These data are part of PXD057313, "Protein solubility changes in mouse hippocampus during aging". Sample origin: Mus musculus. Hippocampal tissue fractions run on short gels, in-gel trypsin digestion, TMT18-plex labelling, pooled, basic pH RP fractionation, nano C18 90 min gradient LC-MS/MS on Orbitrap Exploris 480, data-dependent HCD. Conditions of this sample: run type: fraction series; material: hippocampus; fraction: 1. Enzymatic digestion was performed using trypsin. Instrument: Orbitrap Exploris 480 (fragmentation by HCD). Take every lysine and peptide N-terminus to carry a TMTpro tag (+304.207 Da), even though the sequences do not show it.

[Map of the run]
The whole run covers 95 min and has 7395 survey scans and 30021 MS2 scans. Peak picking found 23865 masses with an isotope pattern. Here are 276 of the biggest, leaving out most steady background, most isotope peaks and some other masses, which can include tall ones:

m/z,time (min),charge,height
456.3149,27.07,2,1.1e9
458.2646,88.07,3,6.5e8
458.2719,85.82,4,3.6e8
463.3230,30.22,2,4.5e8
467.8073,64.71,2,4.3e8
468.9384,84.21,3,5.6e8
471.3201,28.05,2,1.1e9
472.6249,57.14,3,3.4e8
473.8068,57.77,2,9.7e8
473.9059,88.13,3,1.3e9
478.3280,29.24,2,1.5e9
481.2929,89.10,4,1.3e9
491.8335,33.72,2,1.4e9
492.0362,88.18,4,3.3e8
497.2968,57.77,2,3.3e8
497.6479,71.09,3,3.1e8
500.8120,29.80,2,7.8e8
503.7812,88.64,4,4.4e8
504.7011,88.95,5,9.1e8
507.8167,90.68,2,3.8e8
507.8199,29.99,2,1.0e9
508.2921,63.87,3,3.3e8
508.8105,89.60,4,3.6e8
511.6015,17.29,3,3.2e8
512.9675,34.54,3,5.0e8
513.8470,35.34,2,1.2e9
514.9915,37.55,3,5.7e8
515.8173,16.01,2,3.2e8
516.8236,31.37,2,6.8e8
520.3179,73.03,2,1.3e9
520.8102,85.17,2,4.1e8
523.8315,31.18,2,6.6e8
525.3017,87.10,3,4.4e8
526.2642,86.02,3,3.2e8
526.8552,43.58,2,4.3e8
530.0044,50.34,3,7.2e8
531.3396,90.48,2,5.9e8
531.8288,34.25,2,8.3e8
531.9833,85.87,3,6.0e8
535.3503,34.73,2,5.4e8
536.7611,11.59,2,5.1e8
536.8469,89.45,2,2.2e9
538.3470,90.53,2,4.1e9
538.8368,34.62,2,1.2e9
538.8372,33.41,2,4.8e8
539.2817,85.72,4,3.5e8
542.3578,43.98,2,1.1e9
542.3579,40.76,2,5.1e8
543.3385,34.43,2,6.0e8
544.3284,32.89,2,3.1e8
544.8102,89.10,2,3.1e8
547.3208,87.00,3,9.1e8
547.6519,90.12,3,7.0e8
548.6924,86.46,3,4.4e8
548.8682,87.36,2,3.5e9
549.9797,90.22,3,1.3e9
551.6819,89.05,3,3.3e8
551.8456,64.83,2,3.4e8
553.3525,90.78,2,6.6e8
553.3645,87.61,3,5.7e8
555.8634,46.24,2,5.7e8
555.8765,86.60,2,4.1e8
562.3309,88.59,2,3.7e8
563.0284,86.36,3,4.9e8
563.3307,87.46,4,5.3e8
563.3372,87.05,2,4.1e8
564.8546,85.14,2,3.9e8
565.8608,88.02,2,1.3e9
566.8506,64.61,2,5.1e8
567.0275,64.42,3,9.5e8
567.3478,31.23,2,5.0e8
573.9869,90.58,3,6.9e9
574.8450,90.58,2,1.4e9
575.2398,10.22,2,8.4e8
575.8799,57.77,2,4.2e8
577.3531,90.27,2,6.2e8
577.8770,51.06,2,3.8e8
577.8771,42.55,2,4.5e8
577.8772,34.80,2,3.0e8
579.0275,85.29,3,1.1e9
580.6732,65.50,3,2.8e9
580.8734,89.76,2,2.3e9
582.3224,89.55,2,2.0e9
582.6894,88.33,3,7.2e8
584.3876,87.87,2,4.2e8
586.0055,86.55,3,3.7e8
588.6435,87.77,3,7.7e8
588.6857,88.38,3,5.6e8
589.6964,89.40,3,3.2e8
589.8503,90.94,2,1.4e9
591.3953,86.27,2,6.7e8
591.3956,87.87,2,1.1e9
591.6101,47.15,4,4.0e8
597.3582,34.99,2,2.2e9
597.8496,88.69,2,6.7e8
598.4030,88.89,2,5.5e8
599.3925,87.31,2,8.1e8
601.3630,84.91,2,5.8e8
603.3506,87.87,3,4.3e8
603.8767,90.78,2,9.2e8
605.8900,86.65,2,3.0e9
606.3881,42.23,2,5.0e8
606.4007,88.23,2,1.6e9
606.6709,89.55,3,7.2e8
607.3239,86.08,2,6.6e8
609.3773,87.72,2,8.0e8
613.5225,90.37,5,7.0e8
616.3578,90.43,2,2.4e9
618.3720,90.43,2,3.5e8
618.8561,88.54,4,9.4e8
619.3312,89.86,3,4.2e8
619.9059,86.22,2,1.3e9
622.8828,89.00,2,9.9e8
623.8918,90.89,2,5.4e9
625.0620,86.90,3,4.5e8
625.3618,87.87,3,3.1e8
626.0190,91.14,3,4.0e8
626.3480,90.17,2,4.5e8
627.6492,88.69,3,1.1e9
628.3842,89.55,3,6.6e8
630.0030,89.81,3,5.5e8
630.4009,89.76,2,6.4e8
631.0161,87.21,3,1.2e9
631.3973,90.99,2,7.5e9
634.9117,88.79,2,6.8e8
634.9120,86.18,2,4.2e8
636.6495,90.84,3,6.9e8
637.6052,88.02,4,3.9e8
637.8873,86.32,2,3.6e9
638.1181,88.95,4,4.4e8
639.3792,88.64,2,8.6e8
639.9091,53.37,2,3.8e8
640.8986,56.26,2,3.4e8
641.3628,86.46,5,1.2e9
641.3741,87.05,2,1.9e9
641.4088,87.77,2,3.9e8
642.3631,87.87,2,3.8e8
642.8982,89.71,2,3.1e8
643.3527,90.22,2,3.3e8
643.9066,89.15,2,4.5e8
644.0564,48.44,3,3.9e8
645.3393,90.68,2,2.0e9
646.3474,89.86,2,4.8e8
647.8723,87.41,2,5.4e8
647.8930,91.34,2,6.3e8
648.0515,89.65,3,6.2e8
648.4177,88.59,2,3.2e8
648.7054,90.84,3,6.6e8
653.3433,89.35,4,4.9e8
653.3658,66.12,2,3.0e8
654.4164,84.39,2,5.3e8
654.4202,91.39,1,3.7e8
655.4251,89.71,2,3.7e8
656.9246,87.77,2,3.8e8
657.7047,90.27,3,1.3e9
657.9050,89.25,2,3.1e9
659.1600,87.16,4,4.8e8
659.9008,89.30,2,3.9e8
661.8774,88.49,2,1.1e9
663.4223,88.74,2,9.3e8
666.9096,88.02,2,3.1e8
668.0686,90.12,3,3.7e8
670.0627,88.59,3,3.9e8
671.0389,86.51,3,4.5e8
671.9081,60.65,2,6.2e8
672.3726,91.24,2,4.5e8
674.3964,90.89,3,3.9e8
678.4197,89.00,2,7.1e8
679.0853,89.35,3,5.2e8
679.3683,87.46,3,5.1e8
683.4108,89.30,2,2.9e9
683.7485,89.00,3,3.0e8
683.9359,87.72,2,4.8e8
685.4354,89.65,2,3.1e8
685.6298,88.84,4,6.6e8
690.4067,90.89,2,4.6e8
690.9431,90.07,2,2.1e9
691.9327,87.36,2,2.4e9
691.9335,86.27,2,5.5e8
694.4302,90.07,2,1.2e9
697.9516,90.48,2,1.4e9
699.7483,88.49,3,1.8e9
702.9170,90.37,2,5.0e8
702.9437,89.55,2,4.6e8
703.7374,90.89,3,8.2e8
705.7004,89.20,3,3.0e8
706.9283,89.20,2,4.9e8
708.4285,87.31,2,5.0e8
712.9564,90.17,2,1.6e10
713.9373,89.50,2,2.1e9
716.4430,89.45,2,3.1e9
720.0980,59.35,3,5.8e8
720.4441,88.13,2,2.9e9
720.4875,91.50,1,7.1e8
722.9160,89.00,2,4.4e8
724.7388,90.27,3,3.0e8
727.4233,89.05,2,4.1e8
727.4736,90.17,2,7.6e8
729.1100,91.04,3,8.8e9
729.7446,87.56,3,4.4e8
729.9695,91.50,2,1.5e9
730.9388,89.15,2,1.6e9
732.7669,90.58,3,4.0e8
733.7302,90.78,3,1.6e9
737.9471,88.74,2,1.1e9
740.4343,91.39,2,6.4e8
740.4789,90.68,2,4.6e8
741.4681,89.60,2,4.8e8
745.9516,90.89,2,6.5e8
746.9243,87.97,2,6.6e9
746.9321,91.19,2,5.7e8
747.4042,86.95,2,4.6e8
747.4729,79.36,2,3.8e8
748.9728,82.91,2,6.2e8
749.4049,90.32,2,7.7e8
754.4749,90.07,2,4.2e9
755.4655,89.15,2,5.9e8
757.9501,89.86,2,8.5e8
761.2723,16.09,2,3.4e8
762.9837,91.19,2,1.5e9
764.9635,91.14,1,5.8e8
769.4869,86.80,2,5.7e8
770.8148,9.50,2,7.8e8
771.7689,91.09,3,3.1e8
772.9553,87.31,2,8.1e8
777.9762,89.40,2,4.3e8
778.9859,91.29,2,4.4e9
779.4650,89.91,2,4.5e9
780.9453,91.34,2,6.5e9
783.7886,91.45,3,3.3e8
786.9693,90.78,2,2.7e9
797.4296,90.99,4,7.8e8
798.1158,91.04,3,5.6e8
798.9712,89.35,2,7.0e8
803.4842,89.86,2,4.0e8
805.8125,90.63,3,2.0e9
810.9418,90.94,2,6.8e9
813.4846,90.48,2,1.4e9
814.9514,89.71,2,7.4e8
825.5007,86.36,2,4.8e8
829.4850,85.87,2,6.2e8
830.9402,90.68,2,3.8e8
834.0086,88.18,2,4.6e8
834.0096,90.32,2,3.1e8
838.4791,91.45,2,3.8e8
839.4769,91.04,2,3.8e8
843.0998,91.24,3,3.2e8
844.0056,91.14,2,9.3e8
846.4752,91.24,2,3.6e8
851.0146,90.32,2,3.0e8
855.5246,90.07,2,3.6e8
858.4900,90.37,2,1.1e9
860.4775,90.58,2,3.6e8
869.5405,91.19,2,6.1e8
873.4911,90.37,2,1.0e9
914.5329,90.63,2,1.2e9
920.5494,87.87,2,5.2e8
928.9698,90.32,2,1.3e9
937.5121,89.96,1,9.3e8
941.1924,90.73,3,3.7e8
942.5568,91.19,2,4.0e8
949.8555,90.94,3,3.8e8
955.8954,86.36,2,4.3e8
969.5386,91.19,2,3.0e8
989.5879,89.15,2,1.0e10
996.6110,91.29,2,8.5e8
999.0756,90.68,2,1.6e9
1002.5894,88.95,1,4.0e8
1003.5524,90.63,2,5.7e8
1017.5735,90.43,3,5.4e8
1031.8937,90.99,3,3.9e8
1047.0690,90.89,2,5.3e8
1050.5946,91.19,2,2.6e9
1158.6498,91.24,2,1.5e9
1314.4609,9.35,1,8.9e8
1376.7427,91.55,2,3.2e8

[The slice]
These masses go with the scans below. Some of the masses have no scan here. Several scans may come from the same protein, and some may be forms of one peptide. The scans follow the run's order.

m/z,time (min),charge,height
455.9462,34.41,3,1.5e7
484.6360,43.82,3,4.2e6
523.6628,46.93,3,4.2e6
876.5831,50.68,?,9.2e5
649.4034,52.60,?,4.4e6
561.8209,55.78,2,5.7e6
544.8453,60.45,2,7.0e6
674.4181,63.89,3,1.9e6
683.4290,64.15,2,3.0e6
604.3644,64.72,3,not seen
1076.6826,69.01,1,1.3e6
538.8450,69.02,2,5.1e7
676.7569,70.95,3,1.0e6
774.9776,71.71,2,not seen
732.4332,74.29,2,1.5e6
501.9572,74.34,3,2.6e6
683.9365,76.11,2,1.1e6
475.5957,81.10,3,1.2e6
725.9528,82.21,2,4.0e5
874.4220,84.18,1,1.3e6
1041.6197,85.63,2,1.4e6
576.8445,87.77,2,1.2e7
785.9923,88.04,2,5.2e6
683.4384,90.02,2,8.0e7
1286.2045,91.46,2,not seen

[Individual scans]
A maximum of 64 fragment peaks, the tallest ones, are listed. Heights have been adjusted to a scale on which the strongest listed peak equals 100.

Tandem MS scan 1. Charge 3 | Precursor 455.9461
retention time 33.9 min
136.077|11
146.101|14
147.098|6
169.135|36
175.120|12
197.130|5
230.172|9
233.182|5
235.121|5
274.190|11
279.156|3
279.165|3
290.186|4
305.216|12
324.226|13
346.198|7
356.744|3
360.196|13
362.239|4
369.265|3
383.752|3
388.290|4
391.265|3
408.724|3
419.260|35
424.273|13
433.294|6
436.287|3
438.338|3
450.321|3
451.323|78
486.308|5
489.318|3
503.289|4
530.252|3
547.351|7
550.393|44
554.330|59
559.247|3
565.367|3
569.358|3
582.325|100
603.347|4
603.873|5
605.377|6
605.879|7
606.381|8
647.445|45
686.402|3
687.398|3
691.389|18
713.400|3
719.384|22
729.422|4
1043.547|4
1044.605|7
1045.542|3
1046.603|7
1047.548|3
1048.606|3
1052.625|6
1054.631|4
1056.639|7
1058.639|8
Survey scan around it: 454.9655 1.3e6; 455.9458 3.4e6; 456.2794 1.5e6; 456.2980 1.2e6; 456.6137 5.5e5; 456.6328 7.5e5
Identified fragments: 451.323: y1 +K, 550.393: y2 +V, 647.445: y3 +P, 324.226: y3 2+, 362.239: b1 +G, 419.260: b2 +G, 582.325: b3 +Y, 719.384: b4 +H, 360.196: b4 2+, 408.724: b5 2+ +P, 391.265: a2, 554.330: a3, 691.389: a4, 169.135: int(PV-CO), 197.130: int(PV), 235.121: int(HP), 136.077: imm Y, 305.216: intact tag
First choice: GGYHPVK (confident, 99%)

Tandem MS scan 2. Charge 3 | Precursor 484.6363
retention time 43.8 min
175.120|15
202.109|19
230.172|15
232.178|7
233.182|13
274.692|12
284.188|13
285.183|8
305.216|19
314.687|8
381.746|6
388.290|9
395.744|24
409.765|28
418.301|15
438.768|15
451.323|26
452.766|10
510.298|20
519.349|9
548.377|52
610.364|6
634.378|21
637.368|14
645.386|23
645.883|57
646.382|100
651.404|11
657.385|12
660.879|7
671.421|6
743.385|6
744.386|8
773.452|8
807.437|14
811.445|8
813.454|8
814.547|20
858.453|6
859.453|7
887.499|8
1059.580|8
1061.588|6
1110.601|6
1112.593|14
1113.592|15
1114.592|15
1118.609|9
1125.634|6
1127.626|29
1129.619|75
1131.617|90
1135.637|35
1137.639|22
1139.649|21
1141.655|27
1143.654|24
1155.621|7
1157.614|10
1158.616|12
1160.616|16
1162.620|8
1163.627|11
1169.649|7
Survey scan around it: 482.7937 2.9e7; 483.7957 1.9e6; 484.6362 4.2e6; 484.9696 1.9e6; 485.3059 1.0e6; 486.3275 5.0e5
Identified fragments: 451.323: y1 +K, 548.377: y2 +P, 274.692: y2 2+, 409.765: y4 2+ +RN, 418.301: b1 +L, 519.349: b2 +T, 634.378: b3 +D, 395.744: b4 2+ +R, 452.766: b5 2+ +N, 773.452: b4-NH3, 887.499: b5-NH3, 305.216: intact tag
First choice: LTDRNPK (confident, 99%)

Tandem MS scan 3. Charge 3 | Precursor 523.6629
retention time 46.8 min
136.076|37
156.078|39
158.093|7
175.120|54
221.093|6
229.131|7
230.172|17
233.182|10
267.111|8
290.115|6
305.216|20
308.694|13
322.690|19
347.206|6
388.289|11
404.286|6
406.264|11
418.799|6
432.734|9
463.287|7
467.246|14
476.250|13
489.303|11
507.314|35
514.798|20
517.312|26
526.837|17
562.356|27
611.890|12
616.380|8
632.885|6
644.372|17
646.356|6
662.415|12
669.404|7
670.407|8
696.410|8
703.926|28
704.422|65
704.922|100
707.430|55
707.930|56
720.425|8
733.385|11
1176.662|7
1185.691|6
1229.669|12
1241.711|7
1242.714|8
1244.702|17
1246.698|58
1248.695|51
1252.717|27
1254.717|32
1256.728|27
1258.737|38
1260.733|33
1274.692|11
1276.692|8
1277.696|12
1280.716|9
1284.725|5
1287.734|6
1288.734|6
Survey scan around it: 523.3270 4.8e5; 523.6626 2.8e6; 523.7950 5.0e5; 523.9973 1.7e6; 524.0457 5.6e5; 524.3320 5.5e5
Identified fragments: 175.120: y1 +R, 347.206: y3 +TA, 517.312: y5 +AV, 646.356: y6 +E, 733.385: y7 +S, 404.286: b1 +V, 418.799: b2 2+ +K, 526.837: b4 2+ +SE, 562.356: b5 2+ +A, 611.890: b6 2+ +V, 662.415: b7 2+ +T, 158.093: y1-NH3, 229.131: y2-NH3, 305.216: intact tag
First choice: VKSEAVTAR (confident, 99%)

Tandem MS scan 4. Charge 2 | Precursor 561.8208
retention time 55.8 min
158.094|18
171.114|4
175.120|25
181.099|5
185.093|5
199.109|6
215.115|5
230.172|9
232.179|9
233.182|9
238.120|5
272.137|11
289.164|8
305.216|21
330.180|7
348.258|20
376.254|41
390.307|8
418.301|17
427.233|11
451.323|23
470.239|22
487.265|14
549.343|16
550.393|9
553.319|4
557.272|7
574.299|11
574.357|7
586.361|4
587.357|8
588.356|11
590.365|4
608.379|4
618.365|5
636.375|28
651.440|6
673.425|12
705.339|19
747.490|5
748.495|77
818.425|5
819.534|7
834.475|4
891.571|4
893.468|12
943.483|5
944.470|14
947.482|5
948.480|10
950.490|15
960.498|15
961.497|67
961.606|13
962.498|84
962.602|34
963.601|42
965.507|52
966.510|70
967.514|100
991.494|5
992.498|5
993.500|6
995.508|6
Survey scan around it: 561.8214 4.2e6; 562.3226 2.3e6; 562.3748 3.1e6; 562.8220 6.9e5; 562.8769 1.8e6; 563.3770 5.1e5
Identified fragments: 175.120: y1 +R, 289.164: y3 +GG, 487.265: y5 +PT, 574.299: y6 +S, 705.339: y7 +M, 418.301: b1 +L, 549.343: b2 +M, 636.375: b3 +S, 834.475: b5 +PT, 158.094: y1-NH3, 215.115: y2-NH3, 272.137: y3-NH3, 470.239: y5-NH3, 557.272: y6-NH3, 618.365: b3-H2O, 390.307: a1, 608.379: a3, 305.216: intact tag
First choice: LMSPTGGR (confident, 99%)

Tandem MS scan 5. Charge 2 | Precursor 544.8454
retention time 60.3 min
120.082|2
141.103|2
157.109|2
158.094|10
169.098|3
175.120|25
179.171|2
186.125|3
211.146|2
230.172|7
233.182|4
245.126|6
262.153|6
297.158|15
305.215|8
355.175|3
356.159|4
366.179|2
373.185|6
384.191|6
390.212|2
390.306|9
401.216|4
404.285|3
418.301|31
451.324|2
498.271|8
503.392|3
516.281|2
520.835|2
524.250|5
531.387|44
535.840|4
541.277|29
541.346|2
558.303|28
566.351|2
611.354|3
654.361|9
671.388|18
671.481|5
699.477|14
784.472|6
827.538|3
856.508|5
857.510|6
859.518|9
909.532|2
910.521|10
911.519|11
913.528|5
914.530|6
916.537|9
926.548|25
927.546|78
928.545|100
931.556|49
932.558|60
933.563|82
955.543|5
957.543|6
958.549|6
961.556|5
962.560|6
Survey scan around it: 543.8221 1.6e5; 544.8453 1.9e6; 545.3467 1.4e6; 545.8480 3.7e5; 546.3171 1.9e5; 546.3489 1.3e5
Identified fragments: 175.120: y1 +R, 262.153: y2 +S, 390.212: y3 +Q, 558.303: y5 +PA, 671.388: y6 +L, 418.301: b1 +I, 531.387: b2 +L, 699.477: b4 +PA, 827.538: b5 +Q, 157.109: y1-H2O, 158.094: y1-NH3, 245.126: y2-NH3, 373.185: y3-NH3, 541.277: y5-NH3, 654.361: y6-NH3, 390.306: a1, 503.392: a2, 671.481: a4, 535.840: prec-H2O 2+, 297.158: int(PAQ), 384.191: int(PAQS), 305.215: intact tag
First choice: ILPAQSR (confident, 99%)

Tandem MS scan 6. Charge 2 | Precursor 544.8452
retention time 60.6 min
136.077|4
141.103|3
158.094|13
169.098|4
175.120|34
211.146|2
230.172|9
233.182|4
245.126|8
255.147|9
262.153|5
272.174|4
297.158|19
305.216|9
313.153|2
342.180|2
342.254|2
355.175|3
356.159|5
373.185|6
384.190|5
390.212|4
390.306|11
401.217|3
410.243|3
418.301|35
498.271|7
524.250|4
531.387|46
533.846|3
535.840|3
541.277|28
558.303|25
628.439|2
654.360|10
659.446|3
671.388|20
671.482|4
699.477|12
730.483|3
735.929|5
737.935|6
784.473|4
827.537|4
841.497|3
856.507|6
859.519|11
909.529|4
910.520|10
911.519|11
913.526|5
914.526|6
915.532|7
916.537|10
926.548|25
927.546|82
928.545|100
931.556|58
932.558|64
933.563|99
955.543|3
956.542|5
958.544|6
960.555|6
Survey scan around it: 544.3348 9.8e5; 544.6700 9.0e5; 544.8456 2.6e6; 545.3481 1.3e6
Same precursor as scan 5 and at about the same time. The peaks in common include scan 5's b2, b4, b5, y1, y2, y3, y5 and y6.
Identified fragments: 175.120: y1 +R, 262.153: y2 +S, 390.212: y3 +Q, 558.303: y5 +PA, 671.388: y6 +L, 418.301: b1 +I, 531.387: b2 +L, 628.439: b3 +P, 699.477: b4 +A, 827.537: b5 +Q, 158.094: y1-NH3, 245.126: y2-NH3, 373.185: y3-NH3, 541.277: y5-NH3, 654.360: y6-NH3, 390.306: a1, 671.482: a4, 535.840: prec-H2O 2+, 297.158: int(PAQ), 384.190: int(PAQS), 410.243: int(LPAQ), 305.216: intact tag
First choice: ILPAQSR (confident, 99%)

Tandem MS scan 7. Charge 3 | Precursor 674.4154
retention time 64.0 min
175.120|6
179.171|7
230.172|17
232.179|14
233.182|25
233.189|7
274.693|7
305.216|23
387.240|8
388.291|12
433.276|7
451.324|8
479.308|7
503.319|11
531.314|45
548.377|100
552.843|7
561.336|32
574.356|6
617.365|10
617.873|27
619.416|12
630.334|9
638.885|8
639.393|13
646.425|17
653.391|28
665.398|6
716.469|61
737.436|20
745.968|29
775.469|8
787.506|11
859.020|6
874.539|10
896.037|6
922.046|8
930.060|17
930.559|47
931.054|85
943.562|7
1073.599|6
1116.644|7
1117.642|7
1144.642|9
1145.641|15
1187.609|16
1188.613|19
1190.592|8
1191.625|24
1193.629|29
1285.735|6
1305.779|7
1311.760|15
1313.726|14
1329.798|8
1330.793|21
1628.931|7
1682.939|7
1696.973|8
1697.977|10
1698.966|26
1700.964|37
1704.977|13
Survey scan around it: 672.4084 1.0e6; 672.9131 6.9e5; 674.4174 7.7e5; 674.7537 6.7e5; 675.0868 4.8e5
Identified fragments: 451.324: y1 +K, 548.377: y2 +P, 274.693: y2 2+, 619.416: y3 +A, 716.469: y4 +P, 787.506: y5 +A, 874.539: y6 +S, 745.968: y9 2+ +PSK, 531.314: b2 +PE, 574.356: b5 2+ +PSK, 617.873: b6 2+ +S, 1305.779: b7 +A, 653.391: b7 2+, 737.436: b9 2+ +PA, 503.319: a2, 775.469: int(PSKSA), 305.216: intact tag
First choice: PEPSKSAPAPK (confident, 99%)

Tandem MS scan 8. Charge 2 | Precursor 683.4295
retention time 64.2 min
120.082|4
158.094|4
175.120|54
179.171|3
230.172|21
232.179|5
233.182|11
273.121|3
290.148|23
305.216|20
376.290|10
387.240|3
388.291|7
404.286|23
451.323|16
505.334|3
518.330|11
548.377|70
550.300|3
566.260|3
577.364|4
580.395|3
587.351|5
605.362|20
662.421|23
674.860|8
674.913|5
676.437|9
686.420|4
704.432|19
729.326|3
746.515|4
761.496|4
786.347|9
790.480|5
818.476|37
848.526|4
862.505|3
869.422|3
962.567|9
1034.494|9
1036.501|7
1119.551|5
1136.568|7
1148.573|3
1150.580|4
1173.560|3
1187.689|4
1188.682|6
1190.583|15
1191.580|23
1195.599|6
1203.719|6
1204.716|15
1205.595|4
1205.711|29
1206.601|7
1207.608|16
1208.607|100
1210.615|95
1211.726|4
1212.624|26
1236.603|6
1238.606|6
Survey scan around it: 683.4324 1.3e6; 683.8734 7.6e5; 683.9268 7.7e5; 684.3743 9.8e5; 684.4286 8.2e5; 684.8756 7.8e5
Identified fragments: 451.323: y1 +K, 548.377: y2 +P, 662.421: y3 +N, 761.496: y4 +V, 848.526: y5 +S, 962.567: y6 +N, 404.286: b1 +V, 518.330: b2 +N, 605.362: b3 +S, 704.432: b4 +V, 818.476: b5 +N, 587.351: b3-H2O, 686.420: b4-H2O, 376.290: a1, 577.364: a3, 676.437: a4, 790.480: a5, 674.913: prec-NH3 2+, 305.216: intact tag
First choice: VNSVNPK (confident, 99%)

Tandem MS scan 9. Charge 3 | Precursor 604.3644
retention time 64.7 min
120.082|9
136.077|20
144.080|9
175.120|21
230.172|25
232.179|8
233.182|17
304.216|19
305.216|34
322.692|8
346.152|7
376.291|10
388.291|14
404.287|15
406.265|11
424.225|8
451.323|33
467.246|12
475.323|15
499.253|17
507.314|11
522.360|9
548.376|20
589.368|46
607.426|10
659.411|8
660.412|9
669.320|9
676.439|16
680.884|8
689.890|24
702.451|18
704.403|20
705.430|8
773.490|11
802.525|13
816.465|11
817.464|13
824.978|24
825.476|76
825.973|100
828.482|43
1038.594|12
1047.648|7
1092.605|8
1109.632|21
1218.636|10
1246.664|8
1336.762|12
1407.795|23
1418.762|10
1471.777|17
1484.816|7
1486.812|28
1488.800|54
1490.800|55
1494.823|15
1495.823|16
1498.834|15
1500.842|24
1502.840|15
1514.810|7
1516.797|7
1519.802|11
Identified fragments: 451.323: y1 +K, 607.426: y2 +R, 304.216: y2 2+, 1038.594: y6, 1109.632: y7 +A, 1336.762: y9 +NI, 1407.795: y10 +A, 704.403: y10 2+, 404.287: b1 +V, 475.323: b2 +A, 589.368: b3 +N, 702.451: b4 +I, 773.490: b5 +A, 680.884: b10 2+, 705.430: y3-NH3, 1092.605: y7-NH3, 376.291: a1, 305.216: intact tag
First choice: VANIASTQDRK (confident, 99%)

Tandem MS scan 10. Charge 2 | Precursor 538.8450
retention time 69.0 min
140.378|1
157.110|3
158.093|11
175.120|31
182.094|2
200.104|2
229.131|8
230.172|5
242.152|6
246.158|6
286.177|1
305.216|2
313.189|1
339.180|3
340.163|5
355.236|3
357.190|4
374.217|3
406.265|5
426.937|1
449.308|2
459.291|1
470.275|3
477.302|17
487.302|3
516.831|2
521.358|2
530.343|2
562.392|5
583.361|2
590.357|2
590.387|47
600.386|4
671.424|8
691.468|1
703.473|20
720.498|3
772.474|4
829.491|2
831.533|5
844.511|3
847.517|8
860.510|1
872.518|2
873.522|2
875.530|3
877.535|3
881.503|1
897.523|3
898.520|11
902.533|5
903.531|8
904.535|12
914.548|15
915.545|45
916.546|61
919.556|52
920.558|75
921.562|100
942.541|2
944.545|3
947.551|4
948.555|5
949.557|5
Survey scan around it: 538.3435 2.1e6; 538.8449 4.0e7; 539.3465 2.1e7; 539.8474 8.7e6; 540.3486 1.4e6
Identified fragments: 175.120: y1 +R, 246.158: y2 +A, 374.217: y3 +Q, 487.302: y4 +L, 600.386: y5 +L, 671.424: y6 +A, 406.265: b1 +T, 477.302: b2 +A, 590.387: b3 +L, 703.473: b4 +L, 831.533: b5 +Q, 157.110: y1-H2O, 158.093: y1-NH3, 229.131: y2-NH3, 357.190: y3-NH3, 470.275: y4-NH3, 583.361: y5-NH3, 459.291: b2-H2O, 449.308: a2, 562.392: a3, 313.189: int(LQA), 355.236: int(LLQ), 305.216: intact tag
First choice: TALLQAR (fairly confident, 90%)

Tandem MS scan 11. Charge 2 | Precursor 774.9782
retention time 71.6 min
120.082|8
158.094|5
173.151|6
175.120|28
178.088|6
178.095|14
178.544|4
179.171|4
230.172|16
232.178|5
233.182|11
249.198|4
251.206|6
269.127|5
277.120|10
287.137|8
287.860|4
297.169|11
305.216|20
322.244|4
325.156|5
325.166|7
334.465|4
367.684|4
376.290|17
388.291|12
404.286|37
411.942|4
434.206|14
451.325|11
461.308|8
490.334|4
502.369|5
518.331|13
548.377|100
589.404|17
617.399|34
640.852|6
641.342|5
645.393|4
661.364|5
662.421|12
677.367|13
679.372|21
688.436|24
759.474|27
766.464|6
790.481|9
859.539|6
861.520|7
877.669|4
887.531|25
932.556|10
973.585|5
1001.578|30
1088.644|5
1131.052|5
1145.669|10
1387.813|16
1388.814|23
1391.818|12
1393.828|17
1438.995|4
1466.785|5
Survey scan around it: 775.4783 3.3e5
Identified fragments: 451.325: y1 +K, 548.377: y2 +P, 662.421: y3 +N, 790.481: y4 +Q, 861.520: y5 +A, 932.556: y6 +A, 1088.644: y8 +GV, 1145.669: y9 +G, 404.286: b1 +V, 461.308: b2 +G, 518.331: b3 +G, 617.399: b4 +V, 688.436: b5 +A, 759.474: b6 +A, 887.531: b7 +Q, 1001.578: b8 +N, 645.393: y3-NH3, 376.290: a1, 490.334: a3, 589.404: a4, 859.539: a7, 973.585: a8, 766.464: prec-NH3 2+, 305.216: intact tag
First choice: VGGVAAQNPK (confident, 99%)

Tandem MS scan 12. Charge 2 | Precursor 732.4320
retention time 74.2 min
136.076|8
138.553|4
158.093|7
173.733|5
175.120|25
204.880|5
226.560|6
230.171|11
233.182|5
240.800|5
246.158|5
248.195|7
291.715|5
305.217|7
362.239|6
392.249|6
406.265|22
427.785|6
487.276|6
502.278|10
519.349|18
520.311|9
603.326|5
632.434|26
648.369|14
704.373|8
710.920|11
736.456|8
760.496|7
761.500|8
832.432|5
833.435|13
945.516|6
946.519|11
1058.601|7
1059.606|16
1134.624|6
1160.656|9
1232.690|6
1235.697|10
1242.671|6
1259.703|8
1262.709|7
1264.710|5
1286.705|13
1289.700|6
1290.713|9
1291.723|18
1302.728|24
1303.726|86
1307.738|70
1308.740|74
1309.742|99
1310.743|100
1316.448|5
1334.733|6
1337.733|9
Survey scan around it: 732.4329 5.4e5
Identified fragments: 175.120: y1 +R, 246.158: y2 +A, 502.278: y5 +GAQ, 603.326: y6 +T, 704.373: y7 +T, 832.432: y8 +Q, 945.516: y9 +L, 1058.601: y10 +L, 406.265: b1 +T, 519.349: b2 +L, 632.434: b3 +L, 760.496: b4 +Q, 158.093: y1-NH3, 305.217: intact tag
First choice: TLLQTTGAQAR (confident, 99%)

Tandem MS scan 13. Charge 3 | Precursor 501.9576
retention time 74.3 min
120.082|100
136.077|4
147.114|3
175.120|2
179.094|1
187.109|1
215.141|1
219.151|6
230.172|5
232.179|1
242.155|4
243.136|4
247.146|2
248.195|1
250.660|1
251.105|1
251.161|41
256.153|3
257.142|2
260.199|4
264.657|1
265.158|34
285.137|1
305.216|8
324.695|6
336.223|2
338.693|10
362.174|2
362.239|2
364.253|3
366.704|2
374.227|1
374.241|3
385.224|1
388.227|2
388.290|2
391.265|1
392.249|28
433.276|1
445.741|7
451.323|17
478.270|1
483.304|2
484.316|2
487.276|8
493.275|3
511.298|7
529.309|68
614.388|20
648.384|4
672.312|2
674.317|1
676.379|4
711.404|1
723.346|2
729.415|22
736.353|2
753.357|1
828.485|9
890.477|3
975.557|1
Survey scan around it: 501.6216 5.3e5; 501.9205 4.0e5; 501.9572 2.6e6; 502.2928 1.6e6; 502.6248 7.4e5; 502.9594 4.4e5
Identified fragments: 451.323: y1 +K, 614.388: y2 +Y, 729.415: y3 +D, 828.485: y4 +V, 975.557: y5 +F, 392.249: b1 +S, 529.309: b2 +H, 265.158: b2 2+, 676.379: b3 +F, 338.693: b3 2+, 388.227: b4 2+ +V, 890.477: b5 +D, 445.741: b5 2+, 711.404: y3-H2O, 511.298: b2-H2O, 256.153: b2-H2O 2+, 364.253: a1, 648.384: a3, 219.151: int(FV-CO), 247.146: int(FV), 257.142: int(HF-CO), 285.137: int(HF), 362.174: int(FVD), 120.082: imm F, 136.077: imm Y, 305.216: intact tag
First choice: SHFVDYK (confident, 99%)

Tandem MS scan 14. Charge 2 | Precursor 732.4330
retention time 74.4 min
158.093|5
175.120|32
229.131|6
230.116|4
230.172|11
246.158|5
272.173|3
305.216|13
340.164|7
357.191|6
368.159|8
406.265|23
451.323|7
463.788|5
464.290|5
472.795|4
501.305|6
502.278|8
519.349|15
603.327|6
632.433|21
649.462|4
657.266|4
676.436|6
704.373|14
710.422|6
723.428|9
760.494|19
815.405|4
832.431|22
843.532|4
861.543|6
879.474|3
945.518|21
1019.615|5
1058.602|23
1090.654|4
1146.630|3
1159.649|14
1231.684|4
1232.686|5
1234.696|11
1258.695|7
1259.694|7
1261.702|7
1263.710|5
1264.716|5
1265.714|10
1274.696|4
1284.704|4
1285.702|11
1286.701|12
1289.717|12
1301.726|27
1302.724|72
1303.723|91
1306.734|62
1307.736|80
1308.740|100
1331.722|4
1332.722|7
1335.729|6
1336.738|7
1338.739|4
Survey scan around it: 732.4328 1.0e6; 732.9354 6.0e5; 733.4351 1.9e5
The same precursor as scan 12 and at about the same time. Shared peaks include scan 12's y1, y2, y5, y6, y7, y8, y9 and y10.
Identified fragments: 175.120: y1 +R, 246.158: y2 +A, 502.278: y5 +GAQ, 603.327: y6 +T, 704.373: y7 +T, 832.431: y8 +Q, 945.518: y9 +L, 1058.602: y10 +L, 406.265: b1 +T, 519.349: b2 +L, 632.433: b3 +L, 760.494: b4 +Q, 861.543: b5 +T, 1019.615: b7 +TG, 1090.654: b8 +A, 158.093: y1-NH3, 229.131: y2-NH3, 357.191: y3-NH3, 815.405: y8-NH3, 843.532: b5-H2O, 723.428: prec-H2O 2+, 230.116: int(TGA), 305.216: intact tag
First choice: TLLQTTGAQAR (confident, 99%)

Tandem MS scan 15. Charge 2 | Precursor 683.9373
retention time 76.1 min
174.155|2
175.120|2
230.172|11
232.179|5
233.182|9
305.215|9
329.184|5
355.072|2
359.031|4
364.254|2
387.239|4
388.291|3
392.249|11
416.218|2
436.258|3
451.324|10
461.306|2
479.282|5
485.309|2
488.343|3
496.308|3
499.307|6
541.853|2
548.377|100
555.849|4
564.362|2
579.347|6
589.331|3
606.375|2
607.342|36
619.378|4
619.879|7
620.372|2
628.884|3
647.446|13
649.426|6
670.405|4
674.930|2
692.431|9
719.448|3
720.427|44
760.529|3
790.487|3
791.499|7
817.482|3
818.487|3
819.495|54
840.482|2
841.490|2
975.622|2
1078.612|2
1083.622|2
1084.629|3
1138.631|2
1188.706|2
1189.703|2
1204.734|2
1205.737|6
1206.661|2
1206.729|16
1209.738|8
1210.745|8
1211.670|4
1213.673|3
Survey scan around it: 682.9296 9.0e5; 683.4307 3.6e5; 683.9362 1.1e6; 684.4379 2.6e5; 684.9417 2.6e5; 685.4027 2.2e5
Identified fragments: 451.324: y1 +K, 548.377: y2 +P, 647.446: y3 +V, 760.529: y4 +I, 975.622: y6 +SQ, 392.249: b1 +S, 479.282: b2 +S, 607.342: b3 +Q, 720.427: b4 +I, 819.495: b5 +V, 589.331: b3-H2O, 364.254: a1, 579.347: a3, 692.431: a4, 791.499: a5, 674.930: prec-H2O 2+, 329.184: int(SQI), 305.215: intact tag
First choice: SSQIVPK (confident, 99%)

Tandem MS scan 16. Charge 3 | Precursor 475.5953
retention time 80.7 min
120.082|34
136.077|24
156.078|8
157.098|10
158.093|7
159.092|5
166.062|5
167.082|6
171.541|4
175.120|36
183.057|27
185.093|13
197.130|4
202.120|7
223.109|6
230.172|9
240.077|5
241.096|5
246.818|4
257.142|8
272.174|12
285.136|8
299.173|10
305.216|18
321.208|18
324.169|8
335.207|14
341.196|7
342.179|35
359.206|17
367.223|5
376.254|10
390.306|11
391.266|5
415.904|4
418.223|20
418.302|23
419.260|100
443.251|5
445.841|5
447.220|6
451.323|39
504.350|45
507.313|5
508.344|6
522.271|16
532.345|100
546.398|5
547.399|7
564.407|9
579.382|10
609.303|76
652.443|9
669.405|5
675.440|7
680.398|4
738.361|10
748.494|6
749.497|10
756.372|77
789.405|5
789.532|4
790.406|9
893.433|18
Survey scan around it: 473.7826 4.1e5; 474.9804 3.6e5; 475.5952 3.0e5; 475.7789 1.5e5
Identified fragments: 175.120: y1 +R, 359.206: y3 +PS, 522.271: y4 +Y, 609.303: y5 +S, 756.372: y6 +F, 893.433: y7 +H, 447.220: y7 2+, 419.260: b1 +N, 532.345: b2 +I, 669.405: b3 +H, 335.207: b3 2+, 158.093: y1-NH3, 341.196: y3-H2O, 342.179: y3-NH3, 738.361: y6-H2O, 443.251: b5-H2O 2+, 391.266: a1, 504.350: a2, 157.098: int(PS-CO), 167.082: int(PS-H2O), 185.093: int(PS), 257.142: int(HF-CO), 285.136: int(HF), 120.082: imm F, 136.077: imm Y, 305.216: intact tag
First choice: NIHFSYPSR (confident, 99%)

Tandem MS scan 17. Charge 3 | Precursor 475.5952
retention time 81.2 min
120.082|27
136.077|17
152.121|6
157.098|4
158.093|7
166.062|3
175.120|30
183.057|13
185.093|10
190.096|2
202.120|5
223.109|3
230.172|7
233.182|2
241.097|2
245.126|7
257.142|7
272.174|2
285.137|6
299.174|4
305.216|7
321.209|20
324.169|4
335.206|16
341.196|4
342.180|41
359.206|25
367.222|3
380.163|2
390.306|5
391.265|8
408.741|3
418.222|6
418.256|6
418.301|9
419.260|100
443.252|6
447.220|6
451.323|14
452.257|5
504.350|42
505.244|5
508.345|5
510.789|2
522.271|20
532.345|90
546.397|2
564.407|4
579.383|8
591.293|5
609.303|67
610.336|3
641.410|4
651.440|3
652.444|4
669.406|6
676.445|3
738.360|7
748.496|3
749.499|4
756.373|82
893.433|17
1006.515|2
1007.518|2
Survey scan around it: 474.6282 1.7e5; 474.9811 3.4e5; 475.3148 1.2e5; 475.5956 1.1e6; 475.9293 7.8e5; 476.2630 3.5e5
The same precursor as scan 16. Recurring here: scan 16's b3 2+, y1, y3, y4, y5, y6, y7 and y7 2+.
Identified fragments: 175.120: y1 +R, 359.206: y3 +PS, 522.271: y4 +Y, 609.303: y5 +S, 756.373: y6 +F, 893.433: y7 +H, 447.220: y7 2+, 1006.515: y8 +I, 419.260: b1 +N, 532.345: b2 +I, 669.406: b3 +H, 335.206: b3 2+, 408.741: b4 2+ +F, 452.257: b5 2+ +S, 158.093: y1-NH3, 245.126: y2-NH3, 341.196: y3-H2O, 342.180: y3-NH3, 505.244: y4-NH3, 591.293: y5-H2O, 738.360: y6-H2O, 443.252: b5-H2O 2+, 391.265: a1, 504.350: a2, 641.410: a3, 157.098: int(PS-CO), 185.093: int(PS), 257.142: int(HF-CO), 285.137: int(HF), 120.082: imm F, 136.077: imm Y, 305.216: intact tag, 1007.518: y8 isotope
First choice: NIHFSYPSR (confident, 99%)

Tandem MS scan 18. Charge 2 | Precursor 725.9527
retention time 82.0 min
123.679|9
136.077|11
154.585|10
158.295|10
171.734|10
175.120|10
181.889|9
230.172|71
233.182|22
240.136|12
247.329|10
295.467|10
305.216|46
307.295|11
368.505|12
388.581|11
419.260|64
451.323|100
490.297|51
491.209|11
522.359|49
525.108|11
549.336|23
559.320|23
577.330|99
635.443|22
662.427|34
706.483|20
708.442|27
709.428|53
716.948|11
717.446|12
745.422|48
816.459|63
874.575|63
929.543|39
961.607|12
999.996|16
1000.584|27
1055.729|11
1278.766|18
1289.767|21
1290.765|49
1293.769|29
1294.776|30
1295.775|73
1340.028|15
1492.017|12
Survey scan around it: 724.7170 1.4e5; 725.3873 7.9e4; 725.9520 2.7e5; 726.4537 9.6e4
Identified fragments: 451.323: y1 +K, 522.359: y2 +A, 635.443: y3 +L, 706.483: y4 +A, 874.575: y6 +PA, 961.607: y7 +S, 419.260: b1 +N, 490.297: b2 +A, 577.330: b3 +S, 745.422: b5 +PA, 816.459: b6 +A, 929.543: b7 +L, 1000.584: b8 +A, 559.320: b3-H2O, 549.336: a3, 716.948: prec-H2O 2+, 240.136: int(PAA), 305.216: intact tag, 717.446: prec-H2O 2+ isotope
First choice: NASPAALAK (confident, 99%)

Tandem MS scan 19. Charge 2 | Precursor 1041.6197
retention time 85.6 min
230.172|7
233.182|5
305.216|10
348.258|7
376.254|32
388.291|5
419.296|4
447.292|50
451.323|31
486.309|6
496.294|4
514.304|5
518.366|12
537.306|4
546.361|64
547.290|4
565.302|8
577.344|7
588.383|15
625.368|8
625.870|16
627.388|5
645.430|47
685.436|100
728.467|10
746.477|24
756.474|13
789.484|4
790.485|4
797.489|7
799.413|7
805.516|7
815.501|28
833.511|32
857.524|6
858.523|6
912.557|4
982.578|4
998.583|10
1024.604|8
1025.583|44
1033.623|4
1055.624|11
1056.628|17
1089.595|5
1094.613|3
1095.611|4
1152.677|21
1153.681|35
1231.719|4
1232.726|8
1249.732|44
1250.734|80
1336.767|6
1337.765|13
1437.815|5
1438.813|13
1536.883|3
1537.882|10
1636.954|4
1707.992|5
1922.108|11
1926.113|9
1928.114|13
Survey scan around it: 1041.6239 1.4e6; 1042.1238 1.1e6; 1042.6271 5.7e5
Identified fragments: 451.323: y1 +K, 588.383: y2 +H, 685.436: y3 +P, 756.474: y4 +A, 857.524: y5 +T, 1055.624: y7 +PT, 1152.677: y8 +P, 1249.732: y9 +P, 625.368: y9 2+, 1336.767: y10 +S, 1437.815: y11 +T, 1536.883: y12 +V, 376.254: b1 +A, 447.292: b2 +A, 546.361: b3 +V, 645.430: b4 +V, 746.477: b5 +T, 833.511: b6 +S, 1231.719: y9-H2O, 728.467: b5-H2O, 815.501: b6-H2O, 912.557: b7-H2O, 348.258: a1, 419.296: a2, 518.366: a3, 805.516: a6, 565.302: int(PPPTTA), 305.216: intact tag, 858.523: y5 isotope
First choice: AAVVTSPPPTTAPHK (confident, 99%)

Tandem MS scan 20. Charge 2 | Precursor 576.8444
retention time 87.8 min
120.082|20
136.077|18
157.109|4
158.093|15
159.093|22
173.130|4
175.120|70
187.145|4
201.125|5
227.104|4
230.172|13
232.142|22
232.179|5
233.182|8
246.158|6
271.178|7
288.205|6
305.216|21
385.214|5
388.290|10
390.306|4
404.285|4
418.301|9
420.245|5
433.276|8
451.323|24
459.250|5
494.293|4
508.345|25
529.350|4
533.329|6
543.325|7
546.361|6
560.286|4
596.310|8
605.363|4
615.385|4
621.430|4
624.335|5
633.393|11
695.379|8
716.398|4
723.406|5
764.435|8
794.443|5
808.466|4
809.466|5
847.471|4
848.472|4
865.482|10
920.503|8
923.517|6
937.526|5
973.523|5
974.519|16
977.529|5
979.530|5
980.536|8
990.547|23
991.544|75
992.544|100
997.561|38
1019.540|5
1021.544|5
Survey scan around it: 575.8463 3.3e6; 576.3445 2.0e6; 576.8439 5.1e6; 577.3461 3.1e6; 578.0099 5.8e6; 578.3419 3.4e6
Identified fragments: 175.120: y1 +R, 288.205: y2 +L, 433.276: b1 +Q, 546.361: b2 +L, 633.393: b3 +S, 764.435: b4 +M, 865.482: b5 +T, 157.109: y1-H2O, 158.093: y1-NH3, 271.178: y2-NH3, 615.385: b3-H2O, 847.471: b5-H2O, 305.216: intact tag
First choice: QLSMTLR (confident, 99%)

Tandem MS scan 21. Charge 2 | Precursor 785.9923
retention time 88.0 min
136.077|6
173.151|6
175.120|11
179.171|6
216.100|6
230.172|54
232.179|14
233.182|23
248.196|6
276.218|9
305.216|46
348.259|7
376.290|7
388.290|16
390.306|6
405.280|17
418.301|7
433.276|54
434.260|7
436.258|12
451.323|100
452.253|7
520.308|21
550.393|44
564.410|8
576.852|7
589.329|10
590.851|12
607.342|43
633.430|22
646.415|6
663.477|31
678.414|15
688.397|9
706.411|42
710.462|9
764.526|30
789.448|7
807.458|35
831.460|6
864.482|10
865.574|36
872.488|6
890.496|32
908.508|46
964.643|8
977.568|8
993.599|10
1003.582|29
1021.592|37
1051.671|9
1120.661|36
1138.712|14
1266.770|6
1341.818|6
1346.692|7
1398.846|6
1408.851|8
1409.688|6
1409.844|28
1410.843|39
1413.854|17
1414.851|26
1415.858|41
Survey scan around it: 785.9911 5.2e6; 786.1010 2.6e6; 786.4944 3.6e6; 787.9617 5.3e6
Identified fragments: 451.323: y1 +K, 550.393: y2 +V, 663.477: y3 +I, 764.526: y4 +T, 865.574: y5 +T, 964.643: y6 +V, 1051.671: y7 +S, 1138.712: y8 +S, 433.276: b1 +Q, 520.308: b2 +S, 607.342: b3 +S, 706.411: b4 +V, 807.458: b5 +T, 908.508: b6 +T, 1021.592: b7 +I, 1120.661: b8 +V, 589.329: b3-H2O, 688.397: b4-H2O, 789.448: b5-H2O, 890.496: b6-H2O, 1003.582: b7-H2O, 405.280: a1, 678.414: a4, 993.599: a7, 305.216: intact tag
First choice: QSSVTTIVK (confident, 99%)

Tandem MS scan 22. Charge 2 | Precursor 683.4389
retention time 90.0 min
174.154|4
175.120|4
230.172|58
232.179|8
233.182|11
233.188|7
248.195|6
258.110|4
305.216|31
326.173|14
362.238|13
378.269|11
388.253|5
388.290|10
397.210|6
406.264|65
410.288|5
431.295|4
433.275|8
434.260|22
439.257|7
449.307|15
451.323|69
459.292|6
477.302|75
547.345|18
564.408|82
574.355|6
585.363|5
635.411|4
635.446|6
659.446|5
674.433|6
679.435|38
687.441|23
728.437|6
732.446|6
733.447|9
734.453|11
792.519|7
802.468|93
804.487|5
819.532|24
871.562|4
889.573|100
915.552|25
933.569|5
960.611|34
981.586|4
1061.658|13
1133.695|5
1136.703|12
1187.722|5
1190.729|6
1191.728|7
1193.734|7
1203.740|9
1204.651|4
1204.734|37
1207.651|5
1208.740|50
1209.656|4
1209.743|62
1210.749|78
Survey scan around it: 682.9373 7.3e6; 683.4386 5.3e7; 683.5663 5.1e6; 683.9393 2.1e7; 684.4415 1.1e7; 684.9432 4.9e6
Identified fragments: 451.323: y1 +K, 564.408: y2 +L, 679.435: y3 +D, 792.519: y4 +L, 889.573: y5 +P, 960.611: y6 +A, 406.264: b1 +T, 477.302: b2 +A, 574.355: b3 +P, 687.441: b4 +L, 802.468: b5 +D, 915.552: b6 +L, 388.253: y4-NH3 2+, 871.562: y5-H2O, 459.292: b2-H2O, 378.269: a1, 449.307: a2, 659.446: a4, 674.433: prec-H2O 2+, 326.173: int(PLD), 397.210: int(APLD), 439.257: int(PLDL), 305.216: intact tag
First choice: TAPLDLK (confident, 99%)

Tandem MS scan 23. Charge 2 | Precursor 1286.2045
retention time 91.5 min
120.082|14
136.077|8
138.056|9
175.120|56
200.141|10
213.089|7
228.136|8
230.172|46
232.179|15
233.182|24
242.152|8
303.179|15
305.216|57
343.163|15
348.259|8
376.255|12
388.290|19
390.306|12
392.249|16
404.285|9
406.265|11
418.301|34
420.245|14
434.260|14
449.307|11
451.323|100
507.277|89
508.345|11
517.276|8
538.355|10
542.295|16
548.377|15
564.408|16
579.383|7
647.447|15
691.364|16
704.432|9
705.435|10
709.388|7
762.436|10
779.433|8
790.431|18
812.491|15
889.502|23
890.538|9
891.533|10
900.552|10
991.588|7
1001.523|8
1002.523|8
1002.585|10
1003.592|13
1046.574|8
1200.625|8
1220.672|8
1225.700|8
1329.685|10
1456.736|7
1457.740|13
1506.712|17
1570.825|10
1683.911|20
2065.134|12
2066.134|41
Identified fragments: 175.120: y1 +R, 517.276: y4 +QVD, 1001.523: y8, 1200.625: y10 +AQ, 1456.736: y12 +QQ, 2065.134: y18, 392.249: b1 +S, 507.277: b2 +D, 691.364: b4 +PS, 790.431: b5 +V, 889.502: b6 +V, 1002.585: b7 +L, 762.436: a5, 343.163: int(QVD), 305.216: intact tag, 1002.523: y8 isotope, 1003.592: b7 isotope, 1457.740: y12 isotope
First choice: SDPSVVLLQQAQGQWLQVDR (confident, 99%)

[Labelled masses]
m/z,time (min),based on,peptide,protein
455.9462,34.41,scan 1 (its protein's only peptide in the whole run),GGYHPVK,Srpk2 (rests on one peptide)
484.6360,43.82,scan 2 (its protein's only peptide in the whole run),LTDRNPK,Cul7 (or a close relative) (rests on one peptide)
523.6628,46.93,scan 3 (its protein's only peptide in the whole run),VKSEAVTAR,Mapk8ip3 (rests on one peptide)
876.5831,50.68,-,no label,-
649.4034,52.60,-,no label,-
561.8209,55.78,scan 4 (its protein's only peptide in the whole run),LMSPTGGR,Sec24b (rests on one peptide)
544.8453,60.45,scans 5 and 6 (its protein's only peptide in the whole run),ILPAQSR,Gpr162 (rests on one peptide)
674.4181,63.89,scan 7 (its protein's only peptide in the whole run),PEPSKSAPAPK,H2bc3 (rests on one peptide)
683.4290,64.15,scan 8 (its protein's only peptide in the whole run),VNSVNPK,Znf280c (rests on one peptide)
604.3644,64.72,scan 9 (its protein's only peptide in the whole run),VANIASTQDRK,Lrrc49 (rests on one peptide)
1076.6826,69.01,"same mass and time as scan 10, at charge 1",TALLQAR,-
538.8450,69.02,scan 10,TALLQAR,-
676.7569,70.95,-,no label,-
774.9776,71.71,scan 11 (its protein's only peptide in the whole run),VGGVAAQNPK,Dennd4a (rests on one peptide)
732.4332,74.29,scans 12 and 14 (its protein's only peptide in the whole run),TLLQTTGAQAR,Ddhd1 (rests on one peptide)
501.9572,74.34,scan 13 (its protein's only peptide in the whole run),SHFVDYK,Slitrk1 (rests on one peptide)
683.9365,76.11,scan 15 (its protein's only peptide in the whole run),SSQIVPK,Fmn1 (rests on one peptide)
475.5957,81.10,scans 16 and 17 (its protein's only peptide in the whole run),NIHFSYPSR,Abcb1a (rests on one peptide)
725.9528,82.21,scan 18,NASPAALAK,Cpne7
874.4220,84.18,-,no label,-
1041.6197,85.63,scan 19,AAVVTSPPPTTAPHK,Add1
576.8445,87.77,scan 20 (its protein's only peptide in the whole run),QLSMTLR,Cdk16 (rests on one peptide)
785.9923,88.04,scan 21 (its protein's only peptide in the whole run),QSSVTTIVK,Tmem63c (rests on one peptide)
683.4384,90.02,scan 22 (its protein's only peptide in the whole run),TAPLDLK,Hnmt (rests on one peptide)
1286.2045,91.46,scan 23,SDPSVVLLQQAQGQWLQVDR,Cpne7

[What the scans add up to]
- Scans 18 and 23: 2 peptides of Copine-7 (Cpne7, Q0VE82). These scans cover residues 40-59 and 512-520 of its 557 residues.